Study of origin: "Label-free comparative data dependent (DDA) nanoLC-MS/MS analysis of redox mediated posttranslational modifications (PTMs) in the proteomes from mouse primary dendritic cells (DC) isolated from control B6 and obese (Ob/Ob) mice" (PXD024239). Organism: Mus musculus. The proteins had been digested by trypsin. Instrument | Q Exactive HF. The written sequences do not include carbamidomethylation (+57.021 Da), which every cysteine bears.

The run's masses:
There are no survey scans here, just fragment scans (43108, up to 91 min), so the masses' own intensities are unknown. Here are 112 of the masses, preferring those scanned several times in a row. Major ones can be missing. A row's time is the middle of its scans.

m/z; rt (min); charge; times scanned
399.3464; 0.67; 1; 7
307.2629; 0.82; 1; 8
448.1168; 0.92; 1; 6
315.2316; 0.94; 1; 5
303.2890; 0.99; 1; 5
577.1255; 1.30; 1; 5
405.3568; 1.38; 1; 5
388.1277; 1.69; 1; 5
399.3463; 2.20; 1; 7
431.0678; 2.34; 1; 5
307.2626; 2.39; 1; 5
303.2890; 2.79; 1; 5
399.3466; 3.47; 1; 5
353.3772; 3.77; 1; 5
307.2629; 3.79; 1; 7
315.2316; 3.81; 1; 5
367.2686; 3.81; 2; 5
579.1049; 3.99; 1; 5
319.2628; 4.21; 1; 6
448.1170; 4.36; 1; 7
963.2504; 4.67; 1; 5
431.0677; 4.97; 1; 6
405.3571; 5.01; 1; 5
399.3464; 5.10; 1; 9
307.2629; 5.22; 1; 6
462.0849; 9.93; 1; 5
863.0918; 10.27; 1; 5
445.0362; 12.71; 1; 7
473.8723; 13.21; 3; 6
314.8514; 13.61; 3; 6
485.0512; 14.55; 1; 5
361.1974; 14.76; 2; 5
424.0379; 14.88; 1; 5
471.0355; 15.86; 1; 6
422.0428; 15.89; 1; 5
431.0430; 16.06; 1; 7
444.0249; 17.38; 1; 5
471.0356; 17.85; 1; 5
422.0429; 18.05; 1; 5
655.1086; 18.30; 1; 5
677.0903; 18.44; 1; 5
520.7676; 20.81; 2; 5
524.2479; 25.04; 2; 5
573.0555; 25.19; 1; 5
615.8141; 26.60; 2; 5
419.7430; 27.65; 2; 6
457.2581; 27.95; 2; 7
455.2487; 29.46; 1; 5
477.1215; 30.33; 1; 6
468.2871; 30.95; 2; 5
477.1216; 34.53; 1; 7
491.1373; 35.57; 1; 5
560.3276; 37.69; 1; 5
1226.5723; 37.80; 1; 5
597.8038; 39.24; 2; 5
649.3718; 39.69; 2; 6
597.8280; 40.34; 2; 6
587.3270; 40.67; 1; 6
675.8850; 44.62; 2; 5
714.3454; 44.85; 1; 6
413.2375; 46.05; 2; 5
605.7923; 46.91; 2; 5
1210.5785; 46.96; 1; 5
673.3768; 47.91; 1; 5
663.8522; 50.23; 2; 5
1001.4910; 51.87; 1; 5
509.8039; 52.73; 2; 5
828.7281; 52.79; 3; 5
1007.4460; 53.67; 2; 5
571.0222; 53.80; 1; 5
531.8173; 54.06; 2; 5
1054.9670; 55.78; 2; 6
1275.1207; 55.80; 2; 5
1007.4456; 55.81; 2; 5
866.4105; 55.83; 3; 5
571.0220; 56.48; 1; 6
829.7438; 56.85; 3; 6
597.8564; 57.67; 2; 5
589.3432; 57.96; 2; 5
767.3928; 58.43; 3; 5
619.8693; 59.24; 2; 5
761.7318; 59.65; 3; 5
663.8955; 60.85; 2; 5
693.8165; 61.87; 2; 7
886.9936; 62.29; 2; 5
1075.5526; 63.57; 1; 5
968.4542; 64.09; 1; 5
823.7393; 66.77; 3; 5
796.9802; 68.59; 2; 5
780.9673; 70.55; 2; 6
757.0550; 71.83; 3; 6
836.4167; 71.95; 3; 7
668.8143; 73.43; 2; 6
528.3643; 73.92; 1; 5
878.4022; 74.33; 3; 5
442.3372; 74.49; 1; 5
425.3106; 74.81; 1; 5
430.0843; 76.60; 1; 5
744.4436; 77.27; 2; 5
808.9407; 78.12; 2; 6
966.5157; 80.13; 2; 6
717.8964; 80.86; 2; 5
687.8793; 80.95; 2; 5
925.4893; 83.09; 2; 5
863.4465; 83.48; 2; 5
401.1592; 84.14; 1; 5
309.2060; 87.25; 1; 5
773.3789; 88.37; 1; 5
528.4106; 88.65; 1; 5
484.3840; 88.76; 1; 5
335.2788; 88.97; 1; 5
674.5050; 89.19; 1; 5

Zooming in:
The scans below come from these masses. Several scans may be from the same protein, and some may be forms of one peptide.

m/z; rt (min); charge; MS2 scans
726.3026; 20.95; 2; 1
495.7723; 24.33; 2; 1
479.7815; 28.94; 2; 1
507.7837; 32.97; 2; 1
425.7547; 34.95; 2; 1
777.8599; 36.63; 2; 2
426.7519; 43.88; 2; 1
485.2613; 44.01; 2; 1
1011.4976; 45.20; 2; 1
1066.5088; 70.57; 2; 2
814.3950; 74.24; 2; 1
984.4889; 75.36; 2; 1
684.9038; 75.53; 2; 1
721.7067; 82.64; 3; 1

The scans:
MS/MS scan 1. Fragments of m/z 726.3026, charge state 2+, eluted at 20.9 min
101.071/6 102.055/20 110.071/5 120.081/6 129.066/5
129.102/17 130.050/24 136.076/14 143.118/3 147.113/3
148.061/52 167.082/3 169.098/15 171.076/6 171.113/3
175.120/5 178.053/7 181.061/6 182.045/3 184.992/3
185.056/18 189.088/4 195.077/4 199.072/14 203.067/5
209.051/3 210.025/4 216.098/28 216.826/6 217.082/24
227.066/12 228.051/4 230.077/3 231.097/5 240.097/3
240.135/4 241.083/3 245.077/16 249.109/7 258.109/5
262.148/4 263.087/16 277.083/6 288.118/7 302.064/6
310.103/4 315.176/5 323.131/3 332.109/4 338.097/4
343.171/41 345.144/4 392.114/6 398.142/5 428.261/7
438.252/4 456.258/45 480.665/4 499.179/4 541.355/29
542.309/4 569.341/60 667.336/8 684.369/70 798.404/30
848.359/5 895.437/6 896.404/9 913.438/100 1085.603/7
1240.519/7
Labelled peaks:
102.055  Imm-E
130.050  y1-H2O
148.061  y1
230.077  internal-DN
245.077  y2-H2O
263.087  y2
277.083  internal-M(ox)E
315.176  a3
343.171  b3
392.114  internal-DM(ox)E
428.261  a4
456.258  b4
569.341  b5
667.336  b6-NH3
684.369  b6
798.404  b7
896.404  b8-NH3
913.438  b8
Sequence: RGEIIDNDM(ox)EDE (very strong)
Protein: Beta-catenin-like protein 1 (Ctnnbl1, Q9CWL8)

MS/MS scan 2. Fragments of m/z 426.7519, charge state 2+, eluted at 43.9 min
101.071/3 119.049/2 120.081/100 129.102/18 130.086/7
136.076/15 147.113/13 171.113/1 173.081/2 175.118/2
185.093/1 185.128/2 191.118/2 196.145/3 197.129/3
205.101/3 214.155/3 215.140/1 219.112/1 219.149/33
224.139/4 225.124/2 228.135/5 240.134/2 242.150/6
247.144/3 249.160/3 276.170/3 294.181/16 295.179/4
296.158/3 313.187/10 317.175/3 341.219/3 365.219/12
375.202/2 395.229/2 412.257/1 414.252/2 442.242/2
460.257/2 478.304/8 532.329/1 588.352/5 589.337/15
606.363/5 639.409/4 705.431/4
Labelled peaks:
101.071  Imm-Q
120.081  Imm-F
129.102  y1-H2O
130.086  y1-NH3
147.113  y1
185.128  internal-LA
191.118  internal-AF-CO
214.155  internal-QL-CO
219.112  internal-AF
219.149  a2
228.135  internal-VQ
242.150  internal-QL
247.144  b2
276.170  y2-H2O
294.181  y2
313.187  internal-QLA
341.219  internal-VQL
365.219  y3
375.202  b3
412.257  internal-VQLA
460.257  internal-QLAF
478.304  y4
589.337  y5-NH3
606.363  y5
705.431  y6
Sequence: FVQLAFK (very strong)
Protein: Phosphopentomutase (Pgm2, Q7TSV4)

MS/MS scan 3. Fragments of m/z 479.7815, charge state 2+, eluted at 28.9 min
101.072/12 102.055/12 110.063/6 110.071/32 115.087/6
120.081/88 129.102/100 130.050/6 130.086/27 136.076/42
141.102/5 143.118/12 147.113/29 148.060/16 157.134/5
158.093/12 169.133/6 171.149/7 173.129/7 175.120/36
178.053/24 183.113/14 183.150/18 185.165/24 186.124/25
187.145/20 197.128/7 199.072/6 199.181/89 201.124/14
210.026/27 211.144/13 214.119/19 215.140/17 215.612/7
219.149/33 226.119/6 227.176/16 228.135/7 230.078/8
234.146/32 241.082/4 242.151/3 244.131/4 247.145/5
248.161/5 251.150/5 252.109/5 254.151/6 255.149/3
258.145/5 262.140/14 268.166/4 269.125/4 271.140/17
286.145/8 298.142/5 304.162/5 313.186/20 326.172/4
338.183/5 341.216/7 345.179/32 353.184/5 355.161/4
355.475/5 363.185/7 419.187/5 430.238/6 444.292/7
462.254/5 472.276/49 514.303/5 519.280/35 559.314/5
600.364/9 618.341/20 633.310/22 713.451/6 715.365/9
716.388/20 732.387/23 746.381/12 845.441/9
Labelled peaks:
102.055  Imm-E
129.102  y1-H2O
130.086  y1-NH3
147.113  y1
199.181  a2
227.176  b2
234.146  y2
271.140  internal-NVG
341.216  b3
345.179  y3-H2O
363.185  y3
462.254  y4
519.280  y5
618.341  y6
715.365  y7-NH3
732.387  y7
Sequence: LLNVGVESK (very strong)
Protein: Eukaryotic translation initiation factor 4 gamma 2 (Eif4g2, Q62448)

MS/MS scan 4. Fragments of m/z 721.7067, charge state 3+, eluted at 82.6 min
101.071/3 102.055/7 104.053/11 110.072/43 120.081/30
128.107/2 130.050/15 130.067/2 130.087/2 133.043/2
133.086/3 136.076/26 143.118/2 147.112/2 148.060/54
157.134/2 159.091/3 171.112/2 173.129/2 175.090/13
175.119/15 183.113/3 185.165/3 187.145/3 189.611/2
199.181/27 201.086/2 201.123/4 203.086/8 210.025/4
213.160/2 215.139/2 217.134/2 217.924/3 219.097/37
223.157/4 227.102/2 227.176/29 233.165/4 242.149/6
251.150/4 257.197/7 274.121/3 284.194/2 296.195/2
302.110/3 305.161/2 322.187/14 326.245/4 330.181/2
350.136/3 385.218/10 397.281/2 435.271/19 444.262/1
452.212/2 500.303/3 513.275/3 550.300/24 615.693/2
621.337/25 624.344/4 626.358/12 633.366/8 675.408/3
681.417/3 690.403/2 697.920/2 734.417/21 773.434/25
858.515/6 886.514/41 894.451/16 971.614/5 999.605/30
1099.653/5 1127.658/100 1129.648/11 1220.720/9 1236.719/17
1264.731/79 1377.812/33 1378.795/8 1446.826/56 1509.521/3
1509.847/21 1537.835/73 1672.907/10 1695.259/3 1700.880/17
Labelled peaks:
101.071  Imm-Q
102.055  Imm-E
104.053  Imm-M
110.072  Imm-H
120.081  Imm-F
130.050  y1-H2O
133.043  Imm-C(cam)
136.076  Imm-Y
143.118  internal-GL-CO
148.060  y1
171.112  internal-GL
175.090  internal-MA-CO
199.181  internal-IL-CO
201.086  y2-H2O
203.086  internal-MA
219.097  y2
223.157  internal-HI-CO
227.176  internal-IL
242.149  internal-LQ
251.150  internal-HI
274.121  internal-IC
350.136  y3
385.218  b3
500.303  b9^2+
513.275  b5
624.344  b11-NH3^2+
626.358  b6
773.434  b7
858.515  a8
886.514  b8
999.605  b9
1127.658  b10
1236.719  a11
1264.731  b11
1377.812  b12
1537.835  b13
1672.907  a14
1700.880  b14
Sequence: RLDAGLFILQHICYIMAE (very strong)
Protein: Beta-catenin-like protein 1 (Ctnnbl1, Q9CWL8)

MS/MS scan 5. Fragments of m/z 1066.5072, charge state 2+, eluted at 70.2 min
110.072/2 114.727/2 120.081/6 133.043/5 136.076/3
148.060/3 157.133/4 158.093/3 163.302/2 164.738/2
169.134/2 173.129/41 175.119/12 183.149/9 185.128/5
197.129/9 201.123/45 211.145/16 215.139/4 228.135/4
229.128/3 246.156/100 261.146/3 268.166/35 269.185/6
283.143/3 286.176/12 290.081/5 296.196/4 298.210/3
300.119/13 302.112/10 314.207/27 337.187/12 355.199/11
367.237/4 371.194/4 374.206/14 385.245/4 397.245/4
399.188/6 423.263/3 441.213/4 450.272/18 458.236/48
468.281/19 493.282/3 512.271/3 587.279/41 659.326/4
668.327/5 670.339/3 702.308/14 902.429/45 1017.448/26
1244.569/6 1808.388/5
Labelled peaks:
133.043  Imm-C(cam)
157.133  internal-IA-CO
158.093  y1-NH3
173.129  a2
175.119  y1
185.128  internal-IA
197.129  internal-TL-H2O
201.123  b2
215.139  internal-TL
228.135  internal-NL
229.128  y2-NH3
246.156  y2
268.166  internal-IAT-H2O
286.176  internal-IAT
290.081  internal-CE
296.196  b3-H2O
298.210  internal-IIA
314.207  b3
367.237  b4-H2O
385.245  b4
441.213  y4-NH3
458.236  y4
468.281  b5-H2O
587.279  y5
702.308  y6
902.429  y8
1017.448  y9
1244.569  y11
Sequence: SIIATLCENLDSLDEPDAR (very strong)
Protein: AP-2 complex subunit beta (Ap2b1, Q9DBG3)

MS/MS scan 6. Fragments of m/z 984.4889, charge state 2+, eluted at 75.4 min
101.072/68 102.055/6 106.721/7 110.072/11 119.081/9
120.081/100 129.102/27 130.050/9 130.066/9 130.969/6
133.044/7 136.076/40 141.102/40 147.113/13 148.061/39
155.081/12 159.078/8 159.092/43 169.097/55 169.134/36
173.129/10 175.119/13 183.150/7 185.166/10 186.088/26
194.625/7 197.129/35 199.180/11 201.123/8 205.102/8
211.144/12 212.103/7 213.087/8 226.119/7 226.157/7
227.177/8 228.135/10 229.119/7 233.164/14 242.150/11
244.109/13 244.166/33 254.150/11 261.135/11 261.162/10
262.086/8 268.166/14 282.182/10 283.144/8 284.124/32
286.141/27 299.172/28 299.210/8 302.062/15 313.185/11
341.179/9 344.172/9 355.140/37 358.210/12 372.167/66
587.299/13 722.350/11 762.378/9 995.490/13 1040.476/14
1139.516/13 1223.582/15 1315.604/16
Labelled peaks:
101.072  Imm-Q
120.081  Imm-F
129.102  y1-H2O
133.044  Imm-C(cam)
136.076  Imm-Y
147.113  y1
159.092  Imm-W
226.157  y2-H2O
244.109  b2
244.166  y2
299.172  internal-GQI
341.179  y3-NH3
344.172  a3
355.140  b3-NH3
358.210  y3
372.167  b3
722.350  y6
1223.582  y10
Sequence: WGQIFILDCLSNYNPK (strong)
Protein: AP-2 complex subunit beta (Ap2b1, Q9DBG3)

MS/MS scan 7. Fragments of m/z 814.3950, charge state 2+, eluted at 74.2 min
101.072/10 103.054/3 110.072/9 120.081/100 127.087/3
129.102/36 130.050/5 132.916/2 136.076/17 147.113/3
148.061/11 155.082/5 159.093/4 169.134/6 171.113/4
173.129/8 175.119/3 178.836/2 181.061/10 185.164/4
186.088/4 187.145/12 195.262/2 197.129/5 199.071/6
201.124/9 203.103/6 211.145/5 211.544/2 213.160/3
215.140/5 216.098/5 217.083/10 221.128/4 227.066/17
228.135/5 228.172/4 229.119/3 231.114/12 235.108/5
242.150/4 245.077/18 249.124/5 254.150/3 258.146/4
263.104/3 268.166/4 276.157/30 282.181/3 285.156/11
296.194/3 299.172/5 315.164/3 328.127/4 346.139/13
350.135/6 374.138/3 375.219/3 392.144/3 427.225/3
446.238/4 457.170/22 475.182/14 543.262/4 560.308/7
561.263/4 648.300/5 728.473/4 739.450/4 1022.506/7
Labelled peaks:
120.081  Imm-F
130.050  y1-H2O
148.061  y1
171.113  internal-AV
173.129  internal-LS-CO
186.088  internal-NA
187.145  internal-TL-CO
197.129  internal-TL-H2O
201.124  internal-LS
215.140  internal-TL
217.083  a2
221.128  internal-FT-CO
227.066  b2-H2O
228.135  internal-IN
228.172  internal-VK
231.114  internal-FT-H2O
235.108  internal-DF-CO
245.077  b2
249.124  internal-FT
258.146  y2-H2O
263.104  internal-DF
276.157  y2
285.156  internal-NAV
299.172  internal-INA
350.135  internal-SDF
374.138  b3-H2O
375.219  y3
392.144  b3
446.238  internal-FINA
475.182  b4-H2O
560.308  y5
1022.506  y9
Sequence: EDFTLSDFINAVKE (very strong)
Protein: Ubiquitin-like modifier-activating enzyme 6 (Uba6, Q8C7R4)

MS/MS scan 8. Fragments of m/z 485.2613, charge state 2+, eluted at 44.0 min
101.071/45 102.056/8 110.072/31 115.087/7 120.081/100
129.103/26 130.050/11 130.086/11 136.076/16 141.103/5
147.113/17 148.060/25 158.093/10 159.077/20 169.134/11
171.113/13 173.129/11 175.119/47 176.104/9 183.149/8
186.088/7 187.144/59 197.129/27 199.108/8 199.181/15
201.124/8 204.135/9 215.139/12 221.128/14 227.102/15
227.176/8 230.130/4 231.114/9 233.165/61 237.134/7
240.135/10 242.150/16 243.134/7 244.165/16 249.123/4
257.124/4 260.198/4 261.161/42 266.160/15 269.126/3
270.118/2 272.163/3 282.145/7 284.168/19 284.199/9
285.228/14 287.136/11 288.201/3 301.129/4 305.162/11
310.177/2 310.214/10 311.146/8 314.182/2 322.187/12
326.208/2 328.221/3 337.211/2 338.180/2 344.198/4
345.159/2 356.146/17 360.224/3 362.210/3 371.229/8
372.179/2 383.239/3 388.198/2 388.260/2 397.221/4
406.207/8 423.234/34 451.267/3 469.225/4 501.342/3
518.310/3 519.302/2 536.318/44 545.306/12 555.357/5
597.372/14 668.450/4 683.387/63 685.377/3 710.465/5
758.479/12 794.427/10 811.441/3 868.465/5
Labelled peaks:
101.071  Imm-Q
120.081  Imm-F
158.093  y1-NH3
159.077  b2
175.119  y1
269.126  b3-H2O
287.136  b3
305.162  y2-NH3
322.187  y2
344.198  internal-FLT-H2O
362.210  internal-FLT
397.221  y6-H2O^2+
406.207  y3-NH3
423.234  y3
518.310  y4-H2O
536.318  y4
683.387  y5
794.427  y6-NH3
811.441  y6
868.465  y7
Sequence: TGQFLTFR (very strong)
Protein: Ubiquitin-like modifier-activating enzyme 6 (Uba6, Q8C7R4)

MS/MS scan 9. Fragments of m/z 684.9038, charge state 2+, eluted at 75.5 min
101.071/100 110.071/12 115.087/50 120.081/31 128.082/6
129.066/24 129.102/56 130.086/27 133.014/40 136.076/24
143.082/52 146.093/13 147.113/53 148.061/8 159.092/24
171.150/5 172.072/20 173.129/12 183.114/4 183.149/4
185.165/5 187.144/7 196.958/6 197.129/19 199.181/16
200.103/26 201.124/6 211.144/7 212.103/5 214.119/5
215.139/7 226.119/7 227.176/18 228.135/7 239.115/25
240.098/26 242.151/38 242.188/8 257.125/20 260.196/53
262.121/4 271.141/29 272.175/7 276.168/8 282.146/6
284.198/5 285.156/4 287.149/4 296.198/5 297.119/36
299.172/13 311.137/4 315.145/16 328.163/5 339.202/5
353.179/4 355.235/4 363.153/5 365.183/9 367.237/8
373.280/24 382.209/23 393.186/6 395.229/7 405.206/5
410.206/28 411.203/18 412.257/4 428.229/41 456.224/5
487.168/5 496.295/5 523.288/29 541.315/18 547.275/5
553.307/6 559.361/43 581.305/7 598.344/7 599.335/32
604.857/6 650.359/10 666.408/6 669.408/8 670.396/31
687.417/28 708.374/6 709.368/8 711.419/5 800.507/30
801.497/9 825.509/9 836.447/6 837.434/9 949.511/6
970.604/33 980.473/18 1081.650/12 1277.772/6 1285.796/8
Labelled peaks:
101.071  Imm-Q
115.087  a2
129.102  y1-H2O
130.086  y1-NH3
143.082  b2
147.113  y1
159.092  Imm-W
242.188  y2-H2O
260.196  y2
271.141  b3
284.198  internal-GLL
299.172  internal-QGL
328.163  internal-AQQ
355.235  internal-LLQ
373.280  y3
412.257  internal-QGLL
428.229  internal-LQW
456.224  b5
541.315  y9-NH3^2+
559.361  y4
670.396  y5-NH3
687.417  y5
800.507  y6
970.604  y8
1081.650  y9-NH3
Sequence: AAQQGLLQWLLK (very strong)
Protein: Beta-catenin-like protein 1 (Ctnnbl1, Q9CWL8)

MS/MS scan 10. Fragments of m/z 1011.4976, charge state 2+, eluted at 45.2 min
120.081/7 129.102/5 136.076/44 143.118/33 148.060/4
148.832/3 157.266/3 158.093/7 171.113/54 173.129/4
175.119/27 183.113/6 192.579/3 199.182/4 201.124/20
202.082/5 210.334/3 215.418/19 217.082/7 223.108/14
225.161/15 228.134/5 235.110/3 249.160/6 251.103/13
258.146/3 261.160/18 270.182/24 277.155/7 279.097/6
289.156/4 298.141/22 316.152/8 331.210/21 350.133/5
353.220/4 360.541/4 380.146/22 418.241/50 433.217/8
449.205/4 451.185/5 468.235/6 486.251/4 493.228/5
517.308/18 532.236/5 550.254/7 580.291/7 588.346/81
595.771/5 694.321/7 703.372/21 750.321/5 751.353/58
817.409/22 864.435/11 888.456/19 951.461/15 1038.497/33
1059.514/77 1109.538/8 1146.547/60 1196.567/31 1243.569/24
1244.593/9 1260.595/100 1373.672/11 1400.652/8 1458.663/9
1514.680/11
Labelled peaks:
136.076  Imm-Y
143.118  a2
158.093  y1-NH3
171.113  b2
173.129  internal-VT-CO
175.119  y1
183.113  internal-VT-H2O
201.124  internal-VT
202.082  internal-NS
217.082  internal-TD
228.134  internal-LN
249.160  internal-YL-CO
251.103  internal-DY-CO
258.146  internal-AVS
270.182  b3
277.155  internal-YL
279.097  internal-DY
298.141  internal-VTD-H2O
316.152  internal-VTD
331.210  y3
353.220  b4-H2O
380.146  internal-TDY
418.241  y4
486.251  b5
493.228  internal-TDYL
517.308  y5
588.346  y6
703.372  y7
817.409  y8
888.456  y9
1059.514  y11
1146.547  y12
1243.569  y13-NH3
1260.595  y13
1373.672  y14
Sequence: AVVTDYLNSGNANDAVSGVR (very strong)
Protein: Eukaryotic translation initiation factor 4 gamma 2 (Eif4g2, Q62448)

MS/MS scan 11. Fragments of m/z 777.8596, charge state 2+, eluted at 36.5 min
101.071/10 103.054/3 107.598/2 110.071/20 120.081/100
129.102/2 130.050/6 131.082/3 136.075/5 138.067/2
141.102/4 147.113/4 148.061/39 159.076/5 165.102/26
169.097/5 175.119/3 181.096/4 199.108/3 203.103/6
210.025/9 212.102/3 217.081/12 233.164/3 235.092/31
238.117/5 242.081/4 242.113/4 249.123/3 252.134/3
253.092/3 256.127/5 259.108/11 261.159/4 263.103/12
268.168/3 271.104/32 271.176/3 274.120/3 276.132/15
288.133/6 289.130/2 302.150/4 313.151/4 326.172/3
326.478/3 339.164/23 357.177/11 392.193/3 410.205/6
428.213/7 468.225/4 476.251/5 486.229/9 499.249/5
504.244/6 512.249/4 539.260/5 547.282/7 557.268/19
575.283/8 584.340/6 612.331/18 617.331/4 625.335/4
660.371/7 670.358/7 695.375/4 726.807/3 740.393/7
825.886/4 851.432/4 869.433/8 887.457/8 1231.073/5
Labelled peaks: no assignments
Sequence: unidentified

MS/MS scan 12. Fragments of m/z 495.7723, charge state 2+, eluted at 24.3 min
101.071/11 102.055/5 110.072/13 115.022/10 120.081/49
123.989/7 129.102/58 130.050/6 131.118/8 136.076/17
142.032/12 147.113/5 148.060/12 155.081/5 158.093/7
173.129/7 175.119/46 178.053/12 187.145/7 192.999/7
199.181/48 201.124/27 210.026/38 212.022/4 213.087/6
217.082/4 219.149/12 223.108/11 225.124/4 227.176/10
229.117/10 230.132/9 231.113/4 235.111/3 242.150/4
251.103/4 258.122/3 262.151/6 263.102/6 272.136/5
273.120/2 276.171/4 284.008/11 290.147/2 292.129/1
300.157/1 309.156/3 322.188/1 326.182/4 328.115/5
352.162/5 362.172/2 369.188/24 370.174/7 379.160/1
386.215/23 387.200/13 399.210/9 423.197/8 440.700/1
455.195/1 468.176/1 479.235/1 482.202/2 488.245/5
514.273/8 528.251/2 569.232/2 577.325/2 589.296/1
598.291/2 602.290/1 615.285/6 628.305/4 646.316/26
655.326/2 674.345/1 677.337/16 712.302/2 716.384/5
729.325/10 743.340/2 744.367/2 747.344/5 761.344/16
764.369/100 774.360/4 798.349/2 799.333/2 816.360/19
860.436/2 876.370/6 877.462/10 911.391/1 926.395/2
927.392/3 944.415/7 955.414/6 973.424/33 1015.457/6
Labelled peaks:
101.071  Imm-Q
136.076  Imm-Y
158.093  y1-NH3
175.119  y1
199.181  a2
227.176  b2
272.136  y2-NH3
369.188  y3-NH3
379.160  internal-SYQ
386.215  y3
514.273  y4
677.337  y5
747.344  y6-NH3
764.369  y6
860.436  y7-NH3
877.462  y7
Sequence: LLSYQPNR (very strong)
Protein: Beta-catenin-like protein 1 (Ctnnbl1, Q9CWL8)

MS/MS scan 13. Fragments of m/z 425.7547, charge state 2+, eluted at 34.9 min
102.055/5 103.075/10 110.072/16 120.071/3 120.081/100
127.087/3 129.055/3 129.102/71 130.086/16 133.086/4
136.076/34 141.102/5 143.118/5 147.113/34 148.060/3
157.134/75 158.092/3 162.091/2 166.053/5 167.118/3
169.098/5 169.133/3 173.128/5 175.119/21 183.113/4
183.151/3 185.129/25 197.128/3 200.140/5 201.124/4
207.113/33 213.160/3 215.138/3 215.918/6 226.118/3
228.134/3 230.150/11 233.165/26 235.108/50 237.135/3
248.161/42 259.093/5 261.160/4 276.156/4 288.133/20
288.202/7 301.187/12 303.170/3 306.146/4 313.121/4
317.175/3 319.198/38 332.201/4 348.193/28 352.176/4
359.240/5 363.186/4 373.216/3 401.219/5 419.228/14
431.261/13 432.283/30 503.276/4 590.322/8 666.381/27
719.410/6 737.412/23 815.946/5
Labelled peaks:
120.081  Imm-F
129.102  y1-H2O
130.086  y1-NH3
147.113  y1
157.134  a2
167.118  b2-H2O
185.129  b2
207.113  internal-SF-CO
230.150  y2-H2O
233.165  internal-FL-CO
235.108  internal-SF
248.161  y2
261.160  internal-FL
288.133  internal-ASF-H2O
301.187  y3-H2O
306.146  internal-ASF
319.198  y3
348.193  internal-SFL
401.219  b4-H2O
419.228  b4
432.283  y4
666.381  y6
719.410  y7-H2O
737.412  y7
Sequence: LASFLATK (very strong)
Protein: Phosphopentomutase (Pgm2, Q7TSV4)

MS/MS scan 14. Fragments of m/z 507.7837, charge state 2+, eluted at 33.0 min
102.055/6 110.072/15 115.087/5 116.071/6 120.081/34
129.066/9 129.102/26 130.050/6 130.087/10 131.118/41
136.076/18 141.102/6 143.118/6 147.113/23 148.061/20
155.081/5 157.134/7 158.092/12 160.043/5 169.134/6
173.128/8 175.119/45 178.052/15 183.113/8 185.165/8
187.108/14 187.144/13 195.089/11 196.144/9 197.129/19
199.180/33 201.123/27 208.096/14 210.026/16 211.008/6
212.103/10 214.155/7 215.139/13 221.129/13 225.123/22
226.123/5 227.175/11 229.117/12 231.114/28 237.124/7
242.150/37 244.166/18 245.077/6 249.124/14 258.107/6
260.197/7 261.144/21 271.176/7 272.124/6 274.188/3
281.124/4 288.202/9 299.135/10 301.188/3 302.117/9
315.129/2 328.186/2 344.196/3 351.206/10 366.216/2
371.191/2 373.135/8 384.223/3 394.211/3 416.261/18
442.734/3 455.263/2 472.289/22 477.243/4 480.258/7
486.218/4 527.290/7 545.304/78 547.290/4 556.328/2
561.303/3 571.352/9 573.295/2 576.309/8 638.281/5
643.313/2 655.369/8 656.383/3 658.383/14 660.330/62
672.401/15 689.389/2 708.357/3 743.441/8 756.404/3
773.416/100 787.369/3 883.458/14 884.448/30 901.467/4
Labelled peaks:
102.055  Imm-E
158.092  y1-NH3
175.119  y1
214.155  a2
225.123  b2-NH3
242.150  b2
271.176  y2-NH3
288.202  y2
371.191  internal-EQL
373.135  internal-DEQ
416.261  y3
486.218  internal-QIDE
527.290  y4-H2O
545.304  y4
660.330  y5
773.416  y6
883.458  y7-H2O
884.448  y7-NH3
901.467  y7
Sequence: LQIDEQLR (very strong)
Protein: RNA-binding protein FXR1 (Fxr1, Q61584) (or a close relative)

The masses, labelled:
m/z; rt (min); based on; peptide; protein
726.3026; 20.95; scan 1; RGEIIDNDM(ox)EDE; Ctnnbl1
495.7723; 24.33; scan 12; LLSYQPNR; Ctnnbl1
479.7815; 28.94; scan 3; LLNVGVESK; Eif4g2
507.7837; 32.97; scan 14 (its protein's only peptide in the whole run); LQIDEQLR; Fxr1 (or a close relative) (rests on one peptide)
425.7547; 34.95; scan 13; LASFLATK; Pgm2
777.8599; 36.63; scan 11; unassigned; -
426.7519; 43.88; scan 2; FVQLAFK; Pgm2
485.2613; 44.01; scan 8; TGQFLTFR; Uba6
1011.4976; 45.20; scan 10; AVVTDYLNSGNANDAVSGVR; Eif4g2
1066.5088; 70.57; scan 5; SIIATLCENLDSLDEPDAR; Ap2b1
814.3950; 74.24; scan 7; EDFTLSDFINAVKE; Uba6
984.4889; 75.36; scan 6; WGQIFILDCLSNYNPK; Ap2b1
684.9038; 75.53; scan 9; AAQQGLLQWLLK; Ctnnbl1
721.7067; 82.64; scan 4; RLDAGLFILQHICYIMAE; Ctnnbl1

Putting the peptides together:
- Scans 1, 4, 9 and 12: 4 peptides of Beta-catenin-like protein 1 (Ctnnbl1, Q9CWL8). These scans cover residues 6-13, 236-247, 469-480 and 485-502 of its 563 residues.
- Scans 2 and 13: 2 peptides of Phosphopentomutase (Pgm2, Q7TSV4). These scans cover residues 270-276 and 458-465 of its 620 residues.
- Scans 3 and 10: 2 peptides of Eukaryotic translation initiation factor 4 gamma 2 (Eif4g2, Q62448). These scans cover residues 100-108 and 549-568 of its 906 residues.
- Scans 5 and 6: 2 peptides of AP-2 complex subunit beta (Ap2b1, Q9DBG3). These scans cover residues 217-232 and 427-445 of its 937 residues.
- Scans 7 and 8: 2 peptides of Ubiquitin-like modifier-activating enzyme 6 (Uba6, Q8C7R4). These scans cover residues 241-248 and 964-977 of its 1053 residues.